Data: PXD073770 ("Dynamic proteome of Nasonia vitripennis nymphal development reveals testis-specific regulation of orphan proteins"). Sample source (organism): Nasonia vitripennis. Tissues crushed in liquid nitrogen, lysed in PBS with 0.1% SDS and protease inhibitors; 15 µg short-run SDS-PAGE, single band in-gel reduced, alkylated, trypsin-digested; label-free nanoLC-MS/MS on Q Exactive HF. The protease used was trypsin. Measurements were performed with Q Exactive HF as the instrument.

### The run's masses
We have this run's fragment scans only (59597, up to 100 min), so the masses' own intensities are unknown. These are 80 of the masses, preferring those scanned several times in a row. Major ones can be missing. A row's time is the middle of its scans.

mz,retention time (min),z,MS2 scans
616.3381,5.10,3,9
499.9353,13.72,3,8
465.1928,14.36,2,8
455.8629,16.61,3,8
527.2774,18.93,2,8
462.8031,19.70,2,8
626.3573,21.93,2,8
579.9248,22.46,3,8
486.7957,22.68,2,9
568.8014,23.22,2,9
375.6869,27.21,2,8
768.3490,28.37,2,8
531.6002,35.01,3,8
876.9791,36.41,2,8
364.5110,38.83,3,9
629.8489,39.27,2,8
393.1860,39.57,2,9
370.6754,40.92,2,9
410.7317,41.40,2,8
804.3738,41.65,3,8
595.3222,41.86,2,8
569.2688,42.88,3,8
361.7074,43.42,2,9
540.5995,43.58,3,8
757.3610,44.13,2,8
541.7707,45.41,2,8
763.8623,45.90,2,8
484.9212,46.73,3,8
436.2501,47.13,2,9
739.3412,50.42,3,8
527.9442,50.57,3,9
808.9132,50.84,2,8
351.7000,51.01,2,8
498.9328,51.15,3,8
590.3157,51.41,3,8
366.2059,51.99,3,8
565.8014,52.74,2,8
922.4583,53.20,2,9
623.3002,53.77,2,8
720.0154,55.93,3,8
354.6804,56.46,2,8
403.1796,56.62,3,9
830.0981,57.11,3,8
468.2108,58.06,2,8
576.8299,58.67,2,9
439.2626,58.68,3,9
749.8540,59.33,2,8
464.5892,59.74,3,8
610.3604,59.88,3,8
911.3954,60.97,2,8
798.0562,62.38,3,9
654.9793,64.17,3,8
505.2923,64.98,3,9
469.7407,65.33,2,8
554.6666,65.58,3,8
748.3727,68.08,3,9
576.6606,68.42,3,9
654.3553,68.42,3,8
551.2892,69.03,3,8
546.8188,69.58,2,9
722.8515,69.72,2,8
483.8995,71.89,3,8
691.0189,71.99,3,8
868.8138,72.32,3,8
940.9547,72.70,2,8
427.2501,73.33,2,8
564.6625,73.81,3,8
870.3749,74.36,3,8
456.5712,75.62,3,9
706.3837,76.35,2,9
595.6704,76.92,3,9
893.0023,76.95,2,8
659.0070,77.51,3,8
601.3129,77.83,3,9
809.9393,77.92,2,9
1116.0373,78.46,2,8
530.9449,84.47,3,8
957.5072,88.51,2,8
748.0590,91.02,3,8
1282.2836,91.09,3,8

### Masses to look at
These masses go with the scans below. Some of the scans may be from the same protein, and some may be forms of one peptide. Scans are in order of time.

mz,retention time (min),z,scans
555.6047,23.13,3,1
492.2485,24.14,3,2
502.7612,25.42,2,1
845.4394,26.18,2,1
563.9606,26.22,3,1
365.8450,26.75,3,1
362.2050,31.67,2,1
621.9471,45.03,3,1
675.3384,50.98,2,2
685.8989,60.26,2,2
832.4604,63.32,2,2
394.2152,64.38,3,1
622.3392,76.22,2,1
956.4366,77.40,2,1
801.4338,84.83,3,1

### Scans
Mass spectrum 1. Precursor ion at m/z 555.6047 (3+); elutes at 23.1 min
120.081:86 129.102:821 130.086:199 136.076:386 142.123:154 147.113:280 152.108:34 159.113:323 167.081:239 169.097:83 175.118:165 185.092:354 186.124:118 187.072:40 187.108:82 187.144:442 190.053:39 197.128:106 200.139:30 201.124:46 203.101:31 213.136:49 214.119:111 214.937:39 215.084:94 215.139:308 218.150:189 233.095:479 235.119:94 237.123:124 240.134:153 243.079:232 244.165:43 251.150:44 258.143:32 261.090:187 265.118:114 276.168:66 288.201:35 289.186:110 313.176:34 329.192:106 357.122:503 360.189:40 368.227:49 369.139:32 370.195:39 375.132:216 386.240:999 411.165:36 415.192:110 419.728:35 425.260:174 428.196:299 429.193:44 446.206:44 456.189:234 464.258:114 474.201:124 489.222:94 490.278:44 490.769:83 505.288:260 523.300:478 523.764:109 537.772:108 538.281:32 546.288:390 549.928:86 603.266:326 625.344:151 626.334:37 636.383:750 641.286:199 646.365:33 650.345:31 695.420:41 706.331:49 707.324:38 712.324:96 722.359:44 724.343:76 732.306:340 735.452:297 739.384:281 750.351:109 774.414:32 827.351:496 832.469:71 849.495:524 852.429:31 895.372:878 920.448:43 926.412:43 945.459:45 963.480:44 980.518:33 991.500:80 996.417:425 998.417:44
Match: REEPEADVNAEHLR
Reliability: good
Other contenders: none
From: E3 ubiquitin-protein ligase TRIP12 (A0A7M7QLQ5)
Fragment ions: 175.118 y1, 288.201 y2, 425.260 y3, 213.136 y3++, 625.344 y5, 313.176 y5++, 739.384 y6, 370.195 y6++, 419.728 y7++, 415.192 b3, 641.286 b5, 712.324 b6, 827.351 b7, 926.412 b8, 722.359 y6-NH3, 549.928 prec-NH3+++

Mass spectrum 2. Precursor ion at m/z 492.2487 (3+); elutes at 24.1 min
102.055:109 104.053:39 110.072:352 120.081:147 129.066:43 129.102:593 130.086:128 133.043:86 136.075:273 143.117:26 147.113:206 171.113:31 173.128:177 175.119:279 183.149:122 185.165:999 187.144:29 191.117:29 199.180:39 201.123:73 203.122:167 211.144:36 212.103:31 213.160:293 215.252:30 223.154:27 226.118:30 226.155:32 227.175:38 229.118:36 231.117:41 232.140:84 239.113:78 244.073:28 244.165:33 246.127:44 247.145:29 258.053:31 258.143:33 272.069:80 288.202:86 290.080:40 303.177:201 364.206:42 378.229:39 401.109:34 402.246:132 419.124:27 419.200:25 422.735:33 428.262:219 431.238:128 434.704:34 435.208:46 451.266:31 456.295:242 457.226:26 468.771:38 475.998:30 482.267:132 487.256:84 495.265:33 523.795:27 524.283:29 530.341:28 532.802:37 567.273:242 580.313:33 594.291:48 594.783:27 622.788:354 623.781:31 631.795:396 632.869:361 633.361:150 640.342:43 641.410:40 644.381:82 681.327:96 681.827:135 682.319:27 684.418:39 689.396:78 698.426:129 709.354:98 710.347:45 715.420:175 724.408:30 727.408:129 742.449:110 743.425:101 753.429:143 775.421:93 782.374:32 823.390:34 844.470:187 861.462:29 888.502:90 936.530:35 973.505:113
Match: LVEC[Carbamidomethyl]EEANKVAGR
Reliability: firm
Other contenders: none
From: E3 ubiquitin-protein ligase TRIP12 (A0A7M7QLQ5)
Fragment ions: 175.119 y1, 232.140 y2, 303.177 y3, 402.246 y4, 530.341 y5, 644.381 y6, 715.420 y7, 844.470 y8, 422.735 y8++, 973.505 y9, 487.256 y9++, 567.273 y10++, 631.795 y11++, 681.327 y12++, 213.160 b2, 622.788 y11-H2O++, 185.165 a2, 419.124 internal EC[Carbamidomethyl]E, 102.055 imm E, 133.043 imm C(cam), 681.827 y12++ M+1

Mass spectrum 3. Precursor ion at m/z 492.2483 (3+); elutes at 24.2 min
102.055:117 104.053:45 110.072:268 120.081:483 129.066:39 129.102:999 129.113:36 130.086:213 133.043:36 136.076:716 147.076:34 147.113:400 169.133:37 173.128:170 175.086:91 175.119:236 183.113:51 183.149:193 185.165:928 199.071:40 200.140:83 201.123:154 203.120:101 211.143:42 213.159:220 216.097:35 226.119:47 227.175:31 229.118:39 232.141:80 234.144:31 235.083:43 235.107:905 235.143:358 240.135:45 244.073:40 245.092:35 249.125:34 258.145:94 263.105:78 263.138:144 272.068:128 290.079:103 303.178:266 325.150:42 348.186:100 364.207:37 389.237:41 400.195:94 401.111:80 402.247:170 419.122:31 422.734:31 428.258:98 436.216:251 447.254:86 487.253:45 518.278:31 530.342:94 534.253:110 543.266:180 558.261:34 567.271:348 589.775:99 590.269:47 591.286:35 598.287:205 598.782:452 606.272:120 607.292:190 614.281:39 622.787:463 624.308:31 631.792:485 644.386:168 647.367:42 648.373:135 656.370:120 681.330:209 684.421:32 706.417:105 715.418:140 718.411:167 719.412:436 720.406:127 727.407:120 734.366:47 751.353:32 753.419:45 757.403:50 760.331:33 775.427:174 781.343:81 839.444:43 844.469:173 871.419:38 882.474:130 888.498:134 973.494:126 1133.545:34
Same precursor as scan 2 and at about the same time. Shared peaks include scan 2's y7, y8, y8++, y9, y9++, y10++, y11++ and y12++.
Match: LVEC[Carbamidomethyl]EEANKVAGR
Reliability: firm
Other contenders: none
From: E3 ubiquitin-protein ligase TRIP12 (A0A7M7QLQ5)
Fragment ions: 175.119 y1, 232.141 y2, 303.178 y3, 402.247 y4, 530.342 y5, 644.386 y6, 715.418 y7, 844.469 y8, 422.734 y8++, 973.494 y9, 487.253 y9++, 1133.545 y10, 567.271 y10++, 631.792 y11++, 681.330 y12++, 213.159 b2, 760.331 b6, 558.261 y10-H2O++, 622.787 y11-H2O++, 185.165 a2, 401.111 internal EC[Carbamidomethyl]E-H2O, 419.122 internal EC[Carbamidomethyl]E, 102.055 imm E, 129.113 imm R, 133.043 imm C(cam)

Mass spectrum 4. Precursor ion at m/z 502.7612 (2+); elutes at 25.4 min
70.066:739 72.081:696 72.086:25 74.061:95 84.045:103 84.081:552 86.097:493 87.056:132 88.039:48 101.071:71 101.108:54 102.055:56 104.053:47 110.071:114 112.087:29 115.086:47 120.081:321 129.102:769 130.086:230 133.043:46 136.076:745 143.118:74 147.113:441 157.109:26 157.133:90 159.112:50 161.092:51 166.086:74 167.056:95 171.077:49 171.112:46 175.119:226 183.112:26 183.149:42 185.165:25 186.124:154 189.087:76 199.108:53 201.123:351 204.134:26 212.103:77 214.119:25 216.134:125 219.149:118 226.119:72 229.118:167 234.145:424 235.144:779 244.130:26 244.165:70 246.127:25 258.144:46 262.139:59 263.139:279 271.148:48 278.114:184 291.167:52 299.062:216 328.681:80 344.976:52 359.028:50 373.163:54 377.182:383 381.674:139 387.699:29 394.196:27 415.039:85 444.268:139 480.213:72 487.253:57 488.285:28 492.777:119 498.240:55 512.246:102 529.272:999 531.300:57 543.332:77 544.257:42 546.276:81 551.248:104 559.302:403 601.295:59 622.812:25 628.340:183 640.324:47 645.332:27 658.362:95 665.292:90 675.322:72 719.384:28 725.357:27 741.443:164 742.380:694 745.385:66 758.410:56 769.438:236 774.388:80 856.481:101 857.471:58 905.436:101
Match: VYNVPQER
Reliability: firm
Other contenders: none
From: E3 ubiquitin-protein ligase TRIP12 (A0A7M7QLQ5)
Fragment ions: 175.119 y1, 529.272 y4, 628.340 y5, 742.380 y6, 263.139 b2, 377.182 b3, 157.109 y1-H2O, 512.246 y4-NH3, 725.357 y6-NH3, 235.144 a2, 70.066 imm P, 72.081 imm V, 84.045 imm E-H2O, 87.056 imm N, 101.071 imm Q, 102.055 imm E, 112.087 imm R-NH3, 136.076 imm Y

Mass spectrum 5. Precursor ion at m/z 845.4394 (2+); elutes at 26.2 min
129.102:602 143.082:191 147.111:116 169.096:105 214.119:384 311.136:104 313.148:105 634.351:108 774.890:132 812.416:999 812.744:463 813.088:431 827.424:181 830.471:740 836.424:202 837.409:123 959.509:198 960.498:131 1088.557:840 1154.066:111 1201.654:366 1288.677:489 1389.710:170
Match: AAASTSIEEPVRETTK
Reliability: firm
Other contenders: none
From: E3 ubiquitin-protein ligase TRIP12 (A0A7M7QLQ5)
Fragment ions: 147.111 y1, 634.351 y5, 830.471 y7, 959.509 y8, 1088.557 y9, 1201.654 y10, 1288.677 y11, 1389.710 y12, 143.082 b2, 214.119 b3, 129.102 y1-H2O, 836.424 prec-H2O++

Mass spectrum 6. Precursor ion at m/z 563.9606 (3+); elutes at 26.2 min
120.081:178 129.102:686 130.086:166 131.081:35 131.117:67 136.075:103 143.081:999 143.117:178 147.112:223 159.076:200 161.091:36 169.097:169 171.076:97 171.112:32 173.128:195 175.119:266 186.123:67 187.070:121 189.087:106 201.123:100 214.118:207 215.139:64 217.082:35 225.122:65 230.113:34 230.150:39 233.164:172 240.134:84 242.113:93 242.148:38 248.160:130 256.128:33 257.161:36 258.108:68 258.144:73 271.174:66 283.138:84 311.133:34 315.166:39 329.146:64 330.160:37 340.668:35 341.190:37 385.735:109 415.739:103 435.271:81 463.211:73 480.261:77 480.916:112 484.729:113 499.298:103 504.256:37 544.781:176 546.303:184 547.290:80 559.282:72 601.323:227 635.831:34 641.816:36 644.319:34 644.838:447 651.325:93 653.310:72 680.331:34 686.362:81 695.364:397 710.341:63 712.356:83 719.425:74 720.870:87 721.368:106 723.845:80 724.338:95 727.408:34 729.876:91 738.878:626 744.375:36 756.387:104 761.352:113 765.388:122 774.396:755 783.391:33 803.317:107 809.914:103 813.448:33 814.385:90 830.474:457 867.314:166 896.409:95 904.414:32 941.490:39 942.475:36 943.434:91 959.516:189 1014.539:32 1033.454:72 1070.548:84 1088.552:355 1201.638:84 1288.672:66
Same neutral mass as scan 5, in a different charge state and at about the same time. Recurring here: that scan's b2, b3, y1, y7, y8, y9, y10 and y11.
Match: AAASTSIEEPVRETTK
Reliability: firm
Other contenders: none
From: E3 ubiquitin-protein ligase TRIP12 (A0A7M7QLQ5)
Fragment ions: 147.112 y1, 248.160 y2, 830.474 y7, 415.739 y7++, 959.516 y8, 480.261 y8++, 1088.552 y9, 544.781 y9++, 1201.638 y10, 601.323 y10++, 1288.672 y11, 644.838 y11++, 695.364 y12++, 738.878 y13++, 774.396 y14++, 809.914 y15++, 143.081 b2, 214.118 b3, 129.102 y1-H2O, 130.086 y1-NH3, 230.150 y2-H2O, 813.448 y7-NH3, 1070.548 y9-H2O, 635.831 y11-H2O++, 686.362 y12-H2O++, 729.876 y13-H2O++, 765.388 y14-H2O++, 283.138 b4-H2O, 186.123 a3, 131.081 internal AS-CO, 159.076 internal AS, 161.091 internal ST-CO, 171.076 internal ST-H2O, 173.128 internal SI-CO, 189.087 internal ST, 201.123 internal SI, 230.113 internal AAS

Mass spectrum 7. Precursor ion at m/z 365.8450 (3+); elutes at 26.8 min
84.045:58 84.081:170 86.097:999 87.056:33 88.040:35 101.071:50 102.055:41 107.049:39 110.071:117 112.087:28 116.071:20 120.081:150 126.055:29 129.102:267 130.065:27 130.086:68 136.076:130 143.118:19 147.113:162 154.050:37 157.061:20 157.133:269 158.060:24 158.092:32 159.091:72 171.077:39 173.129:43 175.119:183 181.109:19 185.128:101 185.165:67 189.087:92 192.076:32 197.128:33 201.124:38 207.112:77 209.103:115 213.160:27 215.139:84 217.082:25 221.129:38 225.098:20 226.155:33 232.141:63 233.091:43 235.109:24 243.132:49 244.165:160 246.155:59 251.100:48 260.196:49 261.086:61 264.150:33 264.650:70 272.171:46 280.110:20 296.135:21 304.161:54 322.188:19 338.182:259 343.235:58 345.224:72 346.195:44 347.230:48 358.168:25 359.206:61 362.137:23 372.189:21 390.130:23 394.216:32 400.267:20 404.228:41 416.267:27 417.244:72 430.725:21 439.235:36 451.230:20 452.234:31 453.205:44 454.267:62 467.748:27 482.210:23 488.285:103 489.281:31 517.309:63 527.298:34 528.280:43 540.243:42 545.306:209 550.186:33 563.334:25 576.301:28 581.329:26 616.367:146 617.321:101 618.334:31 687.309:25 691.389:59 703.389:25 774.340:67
Match: LAHSFSDYR
Reliability: firm
Other contenders: none
From: E3 ubiquitin-protein ligase TRIP12 (A0A7M7QLQ5)
Fragment ions: 175.119 y1, 338.182 y2, 453.205 y3, 540.243 y4, 687.309 y5, 774.340 y6, 185.128 b2, 322.188 b3, 158.092 y1-NH3, 157.133 a2, 296.135 internal AHS, 86.097 imm L/I, 88.040 imm D, 110.071 imm H, 112.087 imm R-NH3, 120.081 imm F, 136.076 imm Y

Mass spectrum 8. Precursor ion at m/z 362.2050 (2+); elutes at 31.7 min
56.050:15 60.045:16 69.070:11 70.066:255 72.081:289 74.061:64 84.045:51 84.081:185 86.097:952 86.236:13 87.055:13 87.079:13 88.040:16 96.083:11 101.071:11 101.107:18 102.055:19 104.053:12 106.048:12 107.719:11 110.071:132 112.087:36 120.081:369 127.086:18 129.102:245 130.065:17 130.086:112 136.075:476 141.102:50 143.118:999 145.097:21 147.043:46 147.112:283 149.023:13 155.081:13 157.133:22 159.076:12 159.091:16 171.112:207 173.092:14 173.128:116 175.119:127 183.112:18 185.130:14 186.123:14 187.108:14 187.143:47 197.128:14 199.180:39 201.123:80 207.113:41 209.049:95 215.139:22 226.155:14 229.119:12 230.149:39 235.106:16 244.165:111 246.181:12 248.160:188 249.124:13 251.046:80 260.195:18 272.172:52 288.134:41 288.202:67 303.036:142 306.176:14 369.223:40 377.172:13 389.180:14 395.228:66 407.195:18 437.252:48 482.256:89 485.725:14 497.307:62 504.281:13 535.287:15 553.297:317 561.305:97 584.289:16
Match: GLASFTK
Reliability: firm
Other contenders: none
From: E3 ubiquitin-protein ligase TRIP12 (A0A7M7QLQ5)
Fragment ions: 147.112 y1, 248.160 y2, 395.228 y3, 482.256 y4, 553.297 y5, 171.112 b2, 129.102 y1-H2O, 130.086 y1-NH3, 230.149 y2-H2O, 535.287 y5-H2O, 143.118 a2, 157.133 internal LA-CO, 159.076 internal AS, 185.130 internal LA, 207.113 internal SF-CO, 235.106 internal SF, 249.124 internal FT, 407.195 internal ASFT, 60.045 imm S, 74.061 imm T, 84.081 imm K-NH3, 86.097 imm L/I, 101.107 imm K, 120.081 imm F

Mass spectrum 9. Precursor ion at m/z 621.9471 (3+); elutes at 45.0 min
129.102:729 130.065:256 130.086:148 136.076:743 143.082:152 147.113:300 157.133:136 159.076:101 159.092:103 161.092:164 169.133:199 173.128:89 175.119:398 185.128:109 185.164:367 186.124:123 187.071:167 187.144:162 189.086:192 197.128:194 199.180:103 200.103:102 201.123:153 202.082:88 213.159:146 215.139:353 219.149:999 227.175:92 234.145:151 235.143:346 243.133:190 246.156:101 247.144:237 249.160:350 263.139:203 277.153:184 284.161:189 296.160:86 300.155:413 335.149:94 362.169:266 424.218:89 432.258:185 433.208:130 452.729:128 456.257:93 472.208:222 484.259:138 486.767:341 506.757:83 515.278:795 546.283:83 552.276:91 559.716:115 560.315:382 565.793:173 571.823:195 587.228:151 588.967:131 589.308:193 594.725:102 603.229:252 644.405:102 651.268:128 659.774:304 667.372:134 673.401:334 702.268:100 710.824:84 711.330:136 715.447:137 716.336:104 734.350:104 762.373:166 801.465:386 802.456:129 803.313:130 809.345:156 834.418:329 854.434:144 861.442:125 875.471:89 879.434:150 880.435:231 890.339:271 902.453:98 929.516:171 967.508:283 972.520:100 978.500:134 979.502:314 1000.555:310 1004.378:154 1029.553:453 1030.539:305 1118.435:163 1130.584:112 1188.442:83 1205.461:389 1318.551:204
Match: FVDAILSNNSTDDHC[Carbamidomethyl]R
Reliability: firm
Other contenders: none
From: E3 ubiquitin-protein ligase TRIP12 (A0A7M7QLQ5)
Fragment ions: 175.119 y1, 335.149 y2, 472.208 y3, 587.228 y4, 702.268 y5, 803.313 y6, 890.339 y7, 1004.378 y8, 1118.435 y9, 559.716 y9++, 1205.461 y10, 603.229 y10++, 1318.551 y11, 659.774 y11++, 809.345 y14++, 247.144 b2, 362.169 b3, 433.208 b4, 546.283 b5, 1188.442 y10-NH3, 594.725 y10-NH3++, 651.268 y11-NH3++, 219.149 a2, 300.155 internal DAI
Probable second peptide in the scan: ELAQQIQSVAR/2 at m/z 621.84, with 243.133 b2, 246.156 y2, 432.258 y4, 560.315 y5, 673.401 y6, 929.516 y8, 1000.555 y9

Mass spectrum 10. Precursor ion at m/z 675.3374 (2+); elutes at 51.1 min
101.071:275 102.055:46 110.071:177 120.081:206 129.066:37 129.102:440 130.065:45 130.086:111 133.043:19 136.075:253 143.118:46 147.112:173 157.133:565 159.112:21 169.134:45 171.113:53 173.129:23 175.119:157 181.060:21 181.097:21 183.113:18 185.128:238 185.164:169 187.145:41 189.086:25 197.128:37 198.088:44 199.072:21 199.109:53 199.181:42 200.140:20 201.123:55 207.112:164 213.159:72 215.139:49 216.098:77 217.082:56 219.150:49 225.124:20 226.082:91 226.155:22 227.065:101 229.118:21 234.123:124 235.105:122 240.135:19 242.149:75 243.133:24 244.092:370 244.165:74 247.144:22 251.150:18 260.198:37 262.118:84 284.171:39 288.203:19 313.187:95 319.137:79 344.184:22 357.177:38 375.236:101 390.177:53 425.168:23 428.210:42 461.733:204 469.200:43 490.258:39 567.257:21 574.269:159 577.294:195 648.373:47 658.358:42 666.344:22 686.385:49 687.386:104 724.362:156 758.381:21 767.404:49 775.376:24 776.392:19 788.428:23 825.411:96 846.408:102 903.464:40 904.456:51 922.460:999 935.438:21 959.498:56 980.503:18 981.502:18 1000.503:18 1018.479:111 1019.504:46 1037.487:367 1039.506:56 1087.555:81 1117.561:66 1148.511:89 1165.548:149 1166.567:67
Match: AIQDPTFSDSIR
Reliability: firm
Other contenders: none
From: E3 ubiquitin-protein ligase TRIP12 (A0A7M7QLQ5)
Fragment ions: 175.119 y1, 288.203 y2, 375.236 y3, 490.258 y4, 577.294 y5, 724.362 y6, 825.411 y7, 922.460 y8, 461.733 y8++, 1037.487 y9, 1165.548 y10, 185.128 b2, 313.187 b3, 428.210 b4, 904.456 y8-H2O, 1148.511 y10-NH3, 574.269 y10-H2O++, 157.133 a2, 171.113 internal PT-CO, 173.129 internal SI-CO, 181.097 internal PT-H2O, 183.113 internal SI-H2O, 199.109 internal PT, 201.123 internal SI, 216.098 internal QD-CO, 242.149 internal IQ, 244.092 internal QD, 357.177 internal IQD, 101.071 imm Q, 120.081 imm F

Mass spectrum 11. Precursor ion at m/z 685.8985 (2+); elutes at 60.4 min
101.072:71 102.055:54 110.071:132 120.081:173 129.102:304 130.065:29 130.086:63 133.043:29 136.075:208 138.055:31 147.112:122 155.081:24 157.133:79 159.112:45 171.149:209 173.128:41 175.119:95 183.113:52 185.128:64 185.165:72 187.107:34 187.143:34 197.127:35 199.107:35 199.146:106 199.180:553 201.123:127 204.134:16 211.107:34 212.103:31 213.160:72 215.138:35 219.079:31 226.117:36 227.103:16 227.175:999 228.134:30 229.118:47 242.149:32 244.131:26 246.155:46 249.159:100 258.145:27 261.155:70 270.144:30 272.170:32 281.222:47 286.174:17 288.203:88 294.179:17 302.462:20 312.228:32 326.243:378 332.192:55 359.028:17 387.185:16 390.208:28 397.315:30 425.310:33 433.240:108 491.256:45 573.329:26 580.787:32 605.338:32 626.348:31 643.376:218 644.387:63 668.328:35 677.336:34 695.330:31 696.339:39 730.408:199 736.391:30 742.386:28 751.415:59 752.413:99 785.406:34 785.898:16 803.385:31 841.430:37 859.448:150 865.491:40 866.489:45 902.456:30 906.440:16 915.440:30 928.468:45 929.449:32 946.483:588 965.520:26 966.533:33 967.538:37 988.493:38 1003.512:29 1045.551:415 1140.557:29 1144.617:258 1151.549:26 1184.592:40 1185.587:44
Match: LLVVSESPLTANK
Reliability: firm
Other contenders: none
From: E3 ubiquitin-protein ligase TRIP12 (A0A7M7QLQ5)
Fragment ions: 147.112 y1, 261.155 y2, 332.192 y3, 433.240 y4, 643.376 y6, 730.408 y7, 859.448 y8, 946.483 y9, 1045.551 y10, 1144.617 y11, 227.175 b2, 326.243 b3, 425.310 b4, 129.102 y1-H2O, 130.086 y1-NH3, 244.131 y2-NH3, 626.348 y6-NH3, 928.468 y9-H2O, 929.449 y9-NH3, 199.180 a2, 397.315 a4, 159.112 internal VS-CO, 185.165 internal LV-CO, 187.107 internal VS, 187.143 internal LT-CO, 197.127 internal LT-H2O, 213.160 internal LV, 215.138 internal LT, 286.174 internal VVS, 312.228 internal LVV, 102.055 imm E

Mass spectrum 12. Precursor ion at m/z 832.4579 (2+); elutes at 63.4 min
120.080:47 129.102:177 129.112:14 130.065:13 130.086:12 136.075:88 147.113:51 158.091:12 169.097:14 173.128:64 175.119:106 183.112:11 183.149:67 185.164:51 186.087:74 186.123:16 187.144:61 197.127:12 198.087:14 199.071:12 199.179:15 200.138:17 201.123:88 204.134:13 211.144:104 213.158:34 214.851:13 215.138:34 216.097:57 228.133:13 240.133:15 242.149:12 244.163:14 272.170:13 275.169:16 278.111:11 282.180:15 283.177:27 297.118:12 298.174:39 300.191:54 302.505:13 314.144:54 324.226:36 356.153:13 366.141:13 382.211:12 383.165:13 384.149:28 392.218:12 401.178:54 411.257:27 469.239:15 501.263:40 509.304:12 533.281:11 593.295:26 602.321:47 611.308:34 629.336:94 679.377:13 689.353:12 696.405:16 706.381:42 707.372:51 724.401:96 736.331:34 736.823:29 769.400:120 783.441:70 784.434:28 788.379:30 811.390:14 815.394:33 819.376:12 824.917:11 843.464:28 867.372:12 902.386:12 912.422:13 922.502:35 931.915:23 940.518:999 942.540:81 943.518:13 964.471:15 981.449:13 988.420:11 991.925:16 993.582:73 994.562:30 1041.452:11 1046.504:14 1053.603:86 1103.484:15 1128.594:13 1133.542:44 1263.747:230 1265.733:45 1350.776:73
Match: GQQSPLIPTLPSQAAR
Reliability: firm
Other contenders: none
From: E3 ubiquitin-protein ligase TRIP12 (A0A7M7QLQ5)
Fragment ions: 175.119 y1, 629.336 y6, 843.464 y8, 940.518 y9, 1053.603 y10, 1263.747 y12, 1350.776 y13, 186.087 b2, 314.144 b3, 401.178 b4, 611.308 b6, 724.401 b7, 922.502 b9, 297.118 b3-NH3, 383.165 b4-H2O, 384.149 b4-NH3, 593.295 b6-H2O, 706.381 b7-H2O, 707.372 b7-NH3, 158.091 a2, 696.405 a7, 183.149 internal PL-CO, 187.144 internal TL-CO, 197.127 internal TL-H2O, 198.087 internal QS-H2O, 211.144 internal PL, 215.138 internal TL, 216.097 internal QS, 298.174 internal SPL, 324.226 internal PLI, 411.257 internal SPLI, 129.112 imm R

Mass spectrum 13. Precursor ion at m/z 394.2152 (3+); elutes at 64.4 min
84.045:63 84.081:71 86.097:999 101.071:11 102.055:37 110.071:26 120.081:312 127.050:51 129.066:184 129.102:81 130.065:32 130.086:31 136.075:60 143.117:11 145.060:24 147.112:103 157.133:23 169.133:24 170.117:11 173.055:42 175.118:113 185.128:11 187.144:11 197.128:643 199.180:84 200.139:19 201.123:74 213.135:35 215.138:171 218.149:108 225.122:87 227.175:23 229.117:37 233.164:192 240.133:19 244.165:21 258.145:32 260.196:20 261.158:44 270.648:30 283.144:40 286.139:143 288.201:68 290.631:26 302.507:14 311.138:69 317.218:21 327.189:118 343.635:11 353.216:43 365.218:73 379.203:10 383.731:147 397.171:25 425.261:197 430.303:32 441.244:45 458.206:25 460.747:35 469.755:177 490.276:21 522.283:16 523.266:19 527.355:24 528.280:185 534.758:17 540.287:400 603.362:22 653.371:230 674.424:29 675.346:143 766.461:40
Match: EIGDLIDHLR
Reliability: firm
Other contenders: none
From: E3 ubiquitin-protein ligase TRIP12 (A0A7M7QLQ5)
Fragment ions: 175.118 y1, 288.201 y2, 425.261 y3, 213.135 y3++, 540.287 y4, 270.648 y4++, 653.371 y5, 327.189 y5++, 766.461 y6, 383.731 y6++, 441.244 y7++, 469.755 y8++, 523.266 y4-NH3, 460.747 y8-H2O++, 225.122 b2-H2O, 397.171 b4-H2O, 102.055 a1, 215.138 a2, 145.060 internal GD-CO, 173.055 internal GD, 199.180 internal LI-CO, 201.123 internal DL-CO, 227.175 internal LI, 229.117 internal DL, 286.139 internal IGD, 84.045 imm E-H2O, 86.097 imm L/I, 110.071 imm H

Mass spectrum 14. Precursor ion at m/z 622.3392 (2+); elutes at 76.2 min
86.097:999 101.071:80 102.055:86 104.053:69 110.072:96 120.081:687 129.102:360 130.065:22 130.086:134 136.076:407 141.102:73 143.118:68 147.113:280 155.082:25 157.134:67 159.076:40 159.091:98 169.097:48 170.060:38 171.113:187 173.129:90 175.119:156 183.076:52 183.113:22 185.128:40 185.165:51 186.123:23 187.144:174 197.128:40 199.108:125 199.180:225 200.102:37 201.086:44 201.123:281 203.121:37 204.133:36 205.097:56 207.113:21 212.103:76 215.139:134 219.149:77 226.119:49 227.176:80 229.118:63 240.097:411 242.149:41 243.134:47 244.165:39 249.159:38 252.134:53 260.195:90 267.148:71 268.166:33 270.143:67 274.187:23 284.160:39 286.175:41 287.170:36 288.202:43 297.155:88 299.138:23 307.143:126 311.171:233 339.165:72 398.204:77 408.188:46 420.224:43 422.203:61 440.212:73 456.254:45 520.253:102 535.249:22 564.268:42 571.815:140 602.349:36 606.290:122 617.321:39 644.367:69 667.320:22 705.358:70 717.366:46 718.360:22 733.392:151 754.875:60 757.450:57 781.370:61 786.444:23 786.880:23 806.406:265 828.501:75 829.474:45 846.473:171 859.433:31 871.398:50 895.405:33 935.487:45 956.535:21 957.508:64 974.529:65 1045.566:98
Match: TPAQIMNDLLK
Reliability: firm
Other contenders: none
From: E3 ubiquitin-protein ligase TRIP12 (A0A7M7QLQ5)
Fragment ions: 147.113 y1, 260.195 y2, 602.349 y5, 733.392 y6, 846.473 y7, 974.529 y8, 1045.566 y9, 571.815 y10++, 199.108 b2, 270.143 b3, 398.204 b4, 871.398 b8, 129.102 y1-H2O, 130.086 y1-NH3, 956.535 y8-H2O, 957.508 y8-NH3, 252.134 b3-H2O, 171.113 a2, 242.149 a3, 297.155 internal PAQ, 86.097 imm L/I, 101.071 imm Q, 104.053 imm M

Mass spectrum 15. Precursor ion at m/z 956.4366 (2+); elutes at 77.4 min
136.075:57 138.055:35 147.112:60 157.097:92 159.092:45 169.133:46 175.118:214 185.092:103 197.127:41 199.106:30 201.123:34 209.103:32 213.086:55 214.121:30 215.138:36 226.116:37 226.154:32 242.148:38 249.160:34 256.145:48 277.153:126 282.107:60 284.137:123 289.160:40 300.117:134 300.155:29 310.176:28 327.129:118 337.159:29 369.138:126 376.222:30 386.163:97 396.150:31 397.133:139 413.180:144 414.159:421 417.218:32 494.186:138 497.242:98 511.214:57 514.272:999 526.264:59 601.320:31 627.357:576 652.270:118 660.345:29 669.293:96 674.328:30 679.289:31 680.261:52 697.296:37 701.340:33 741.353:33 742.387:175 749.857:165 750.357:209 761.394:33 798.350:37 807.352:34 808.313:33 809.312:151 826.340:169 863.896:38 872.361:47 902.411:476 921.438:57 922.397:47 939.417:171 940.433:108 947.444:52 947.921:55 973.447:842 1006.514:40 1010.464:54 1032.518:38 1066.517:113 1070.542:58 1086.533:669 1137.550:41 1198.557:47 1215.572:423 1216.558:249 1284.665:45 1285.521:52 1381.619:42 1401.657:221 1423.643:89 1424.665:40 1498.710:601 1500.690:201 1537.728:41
Match: SPDNPWELAC[Carbamidomethyl]DLPQNR
Reliability: firm
Other contenders: none
From: E3 ubiquitin-protein ligase TRIP12 (A0A7M7QLQ5)
Fragment ions: 175.118 y1, 289.160 y2, 417.218 y3, 514.272 y4, 627.357 y5, 742.387 y6, 902.411 y7, 973.447 y8, 1086.533 y9, 1215.572 y10, 1401.657 y11, 701.340 y11++, 1498.710 y12, 749.857 y12++, 185.092 b2, 300.117 b3, 414.159 b4, 511.214 b5, 697.296 b6, 826.340 b7, 939.417 b8, 1010.464 b9, 1285.521 b11, 497.242 y4-NH3, 1198.557 y10-NH3, 741.353 y12-NH3++, 282.107 b3-H2O, 396.150 b4-H2O, 397.133 b4-NH3, 494.186 b5-NH3, 679.289 b6-H2O, 680.261 b6-NH3, 808.313 b7-H2O, 809.312 b7-NH3, 922.397 b8-NH3, 157.097 a2, 947.444 prec-H2O++, 947.921 prec-NH3++, 213.086 internal PD, 226.116 internal PQ, 256.145 internal PW-CO, 284.137 internal PW, 327.129 internal PDN, 413.180 internal PWE, 526.264 internal PWEL, 159.092 imm W, 750.357 y12++ M+1

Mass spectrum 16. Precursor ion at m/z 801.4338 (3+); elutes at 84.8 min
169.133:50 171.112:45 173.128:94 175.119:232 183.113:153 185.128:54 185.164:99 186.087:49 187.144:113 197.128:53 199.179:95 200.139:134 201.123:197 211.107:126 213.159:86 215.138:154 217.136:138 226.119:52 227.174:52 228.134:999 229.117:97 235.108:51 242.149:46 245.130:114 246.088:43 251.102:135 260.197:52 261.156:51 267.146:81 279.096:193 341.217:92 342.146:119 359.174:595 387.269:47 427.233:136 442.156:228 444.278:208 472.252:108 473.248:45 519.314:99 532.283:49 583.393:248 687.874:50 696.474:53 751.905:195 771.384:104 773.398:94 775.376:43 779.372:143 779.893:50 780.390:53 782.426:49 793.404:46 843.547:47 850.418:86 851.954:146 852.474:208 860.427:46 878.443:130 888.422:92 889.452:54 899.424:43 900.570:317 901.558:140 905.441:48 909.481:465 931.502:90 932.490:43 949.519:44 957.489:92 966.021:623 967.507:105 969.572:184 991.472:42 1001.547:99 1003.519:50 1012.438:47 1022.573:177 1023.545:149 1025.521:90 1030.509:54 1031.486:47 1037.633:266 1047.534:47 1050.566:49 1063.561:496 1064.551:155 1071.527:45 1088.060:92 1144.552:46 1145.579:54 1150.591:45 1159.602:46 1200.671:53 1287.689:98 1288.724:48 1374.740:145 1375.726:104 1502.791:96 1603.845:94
Match: LNMIIDVTGASSYHGFLPVLVR
Reliability: firm
Other contenders: none
From: E3 ubiquitin-protein ligase TRIP12 (A0A7M7QLQ5)
Fragment ions: 175.119 y1, 387.269 y3, 583.393 y5, 696.474 y6, 843.547 y7, 900.570 y8, 1037.633 y9, 519.314 y9++, 1200.671 y10, 1374.740 y12, 687.874 y12++, 1502.791 y14, 751.905 y14++, 1603.845 y15, 851.954 y16++, 909.481 y17++, 966.021 y18++, 1022.573 y19++, 228.134 b2, 359.174 b3, 472.252 b4, 957.489 b9, 780.390 b15++, 211.107 b2-NH3, 342.146 b3-NH3, 782.426 b7-NH3, 771.384 b15-H2O++, 200.139 a2, 169.133 internal PV-CO, 173.128 internal VT-CO, 183.113 internal VT-H2O, 185.164 internal VL-CO, 197.128 internal PV, 199.179 internal II-CO, 201.123 internal VT, 213.159 internal VL, 217.136 internal MI-CO, 227.174 internal II, 229.117 internal ID, 245.130 internal MI, 246.088 internal NM, 251.102 internal SY, 261.156 internal FL

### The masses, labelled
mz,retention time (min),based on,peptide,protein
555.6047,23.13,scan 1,REEPEADVNAEHLR,E3 ubiquitin-protein ligase TRIP12 (A0A7M7QLQ5)
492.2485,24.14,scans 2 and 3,LVEC[Carbamidomethyl]EEANKVAGR,E3 ubiquitin-protein ligase TRIP12 (A0A7M7QLQ5)
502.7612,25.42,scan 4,VYNVPQER,E3 ubiquitin-protein ligase TRIP12 (A0A7M7QLQ5)
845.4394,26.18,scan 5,AAASTSIEEPVRETTK,E3 ubiquitin-protein ligase TRIP12 (A0A7M7QLQ5)
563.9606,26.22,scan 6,AAASTSIEEPVRETTK,E3 ubiquitin-protein ligase TRIP12 (A0A7M7QLQ5)
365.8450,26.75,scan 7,LAHSFSDYR,E3 ubiquitin-protein ligase TRIP12 (A0A7M7QLQ5)
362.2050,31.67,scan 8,GLASFTK,E3 ubiquitin-protein ligase TRIP12 (A0A7M7QLQ5)
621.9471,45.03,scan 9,FVDAILSNNSTDDHC[Carbamidomethyl]R,E3 ubiquitin-protein ligase TRIP12 (A0A7M7QLQ5)
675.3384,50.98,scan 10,AIQDPTFSDSIR,E3 ubiquitin-protein ligase TRIP12 (A0A7M7QLQ5)
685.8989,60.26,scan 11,LLVVSESPLTANK,E3 ubiquitin-protein ligase TRIP12 (A0A7M7QLQ5)
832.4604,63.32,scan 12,GQQSPLIPTLPSQAAR,E3 ubiquitin-protein ligase TRIP12 (A0A7M7QLQ5)
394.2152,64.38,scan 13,EIGDLIDHLR,E3 ubiquitin-protein ligase TRIP12 (A0A7M7QLQ5)
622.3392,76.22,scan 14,TPAQIMNDLLK,E3 ubiquitin-protein ligase TRIP12 (A0A7M7QLQ5)
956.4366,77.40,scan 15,SPDNPWELAC[Carbamidomethyl]DLPQNR,E3 ubiquitin-protein ligase TRIP12 (A0A7M7QLQ5)
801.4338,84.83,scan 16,LNMIIDVTGASSYHGFLPVLVR,E3 ubiquitin-protein ligase TRIP12 (A0A7M7QLQ5)

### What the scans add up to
- Scans 1, 2, 3, 4, 5, 6, 7, 8, 9, 10, 11, 12, 13, 14, 15 and 16: 14 peptides of E3 ubiquitin-protein ligase TRIP12 (A0A7M7QLQ5). These scans cover residues 72-87, 245-263, 273-281, 361-382, 585-596, 684-690, 864-879, 1180-1195, 1416-1429, 1508-1523, 1576-1585, 1599-1611 and 1646-1658 of its 4366 residues.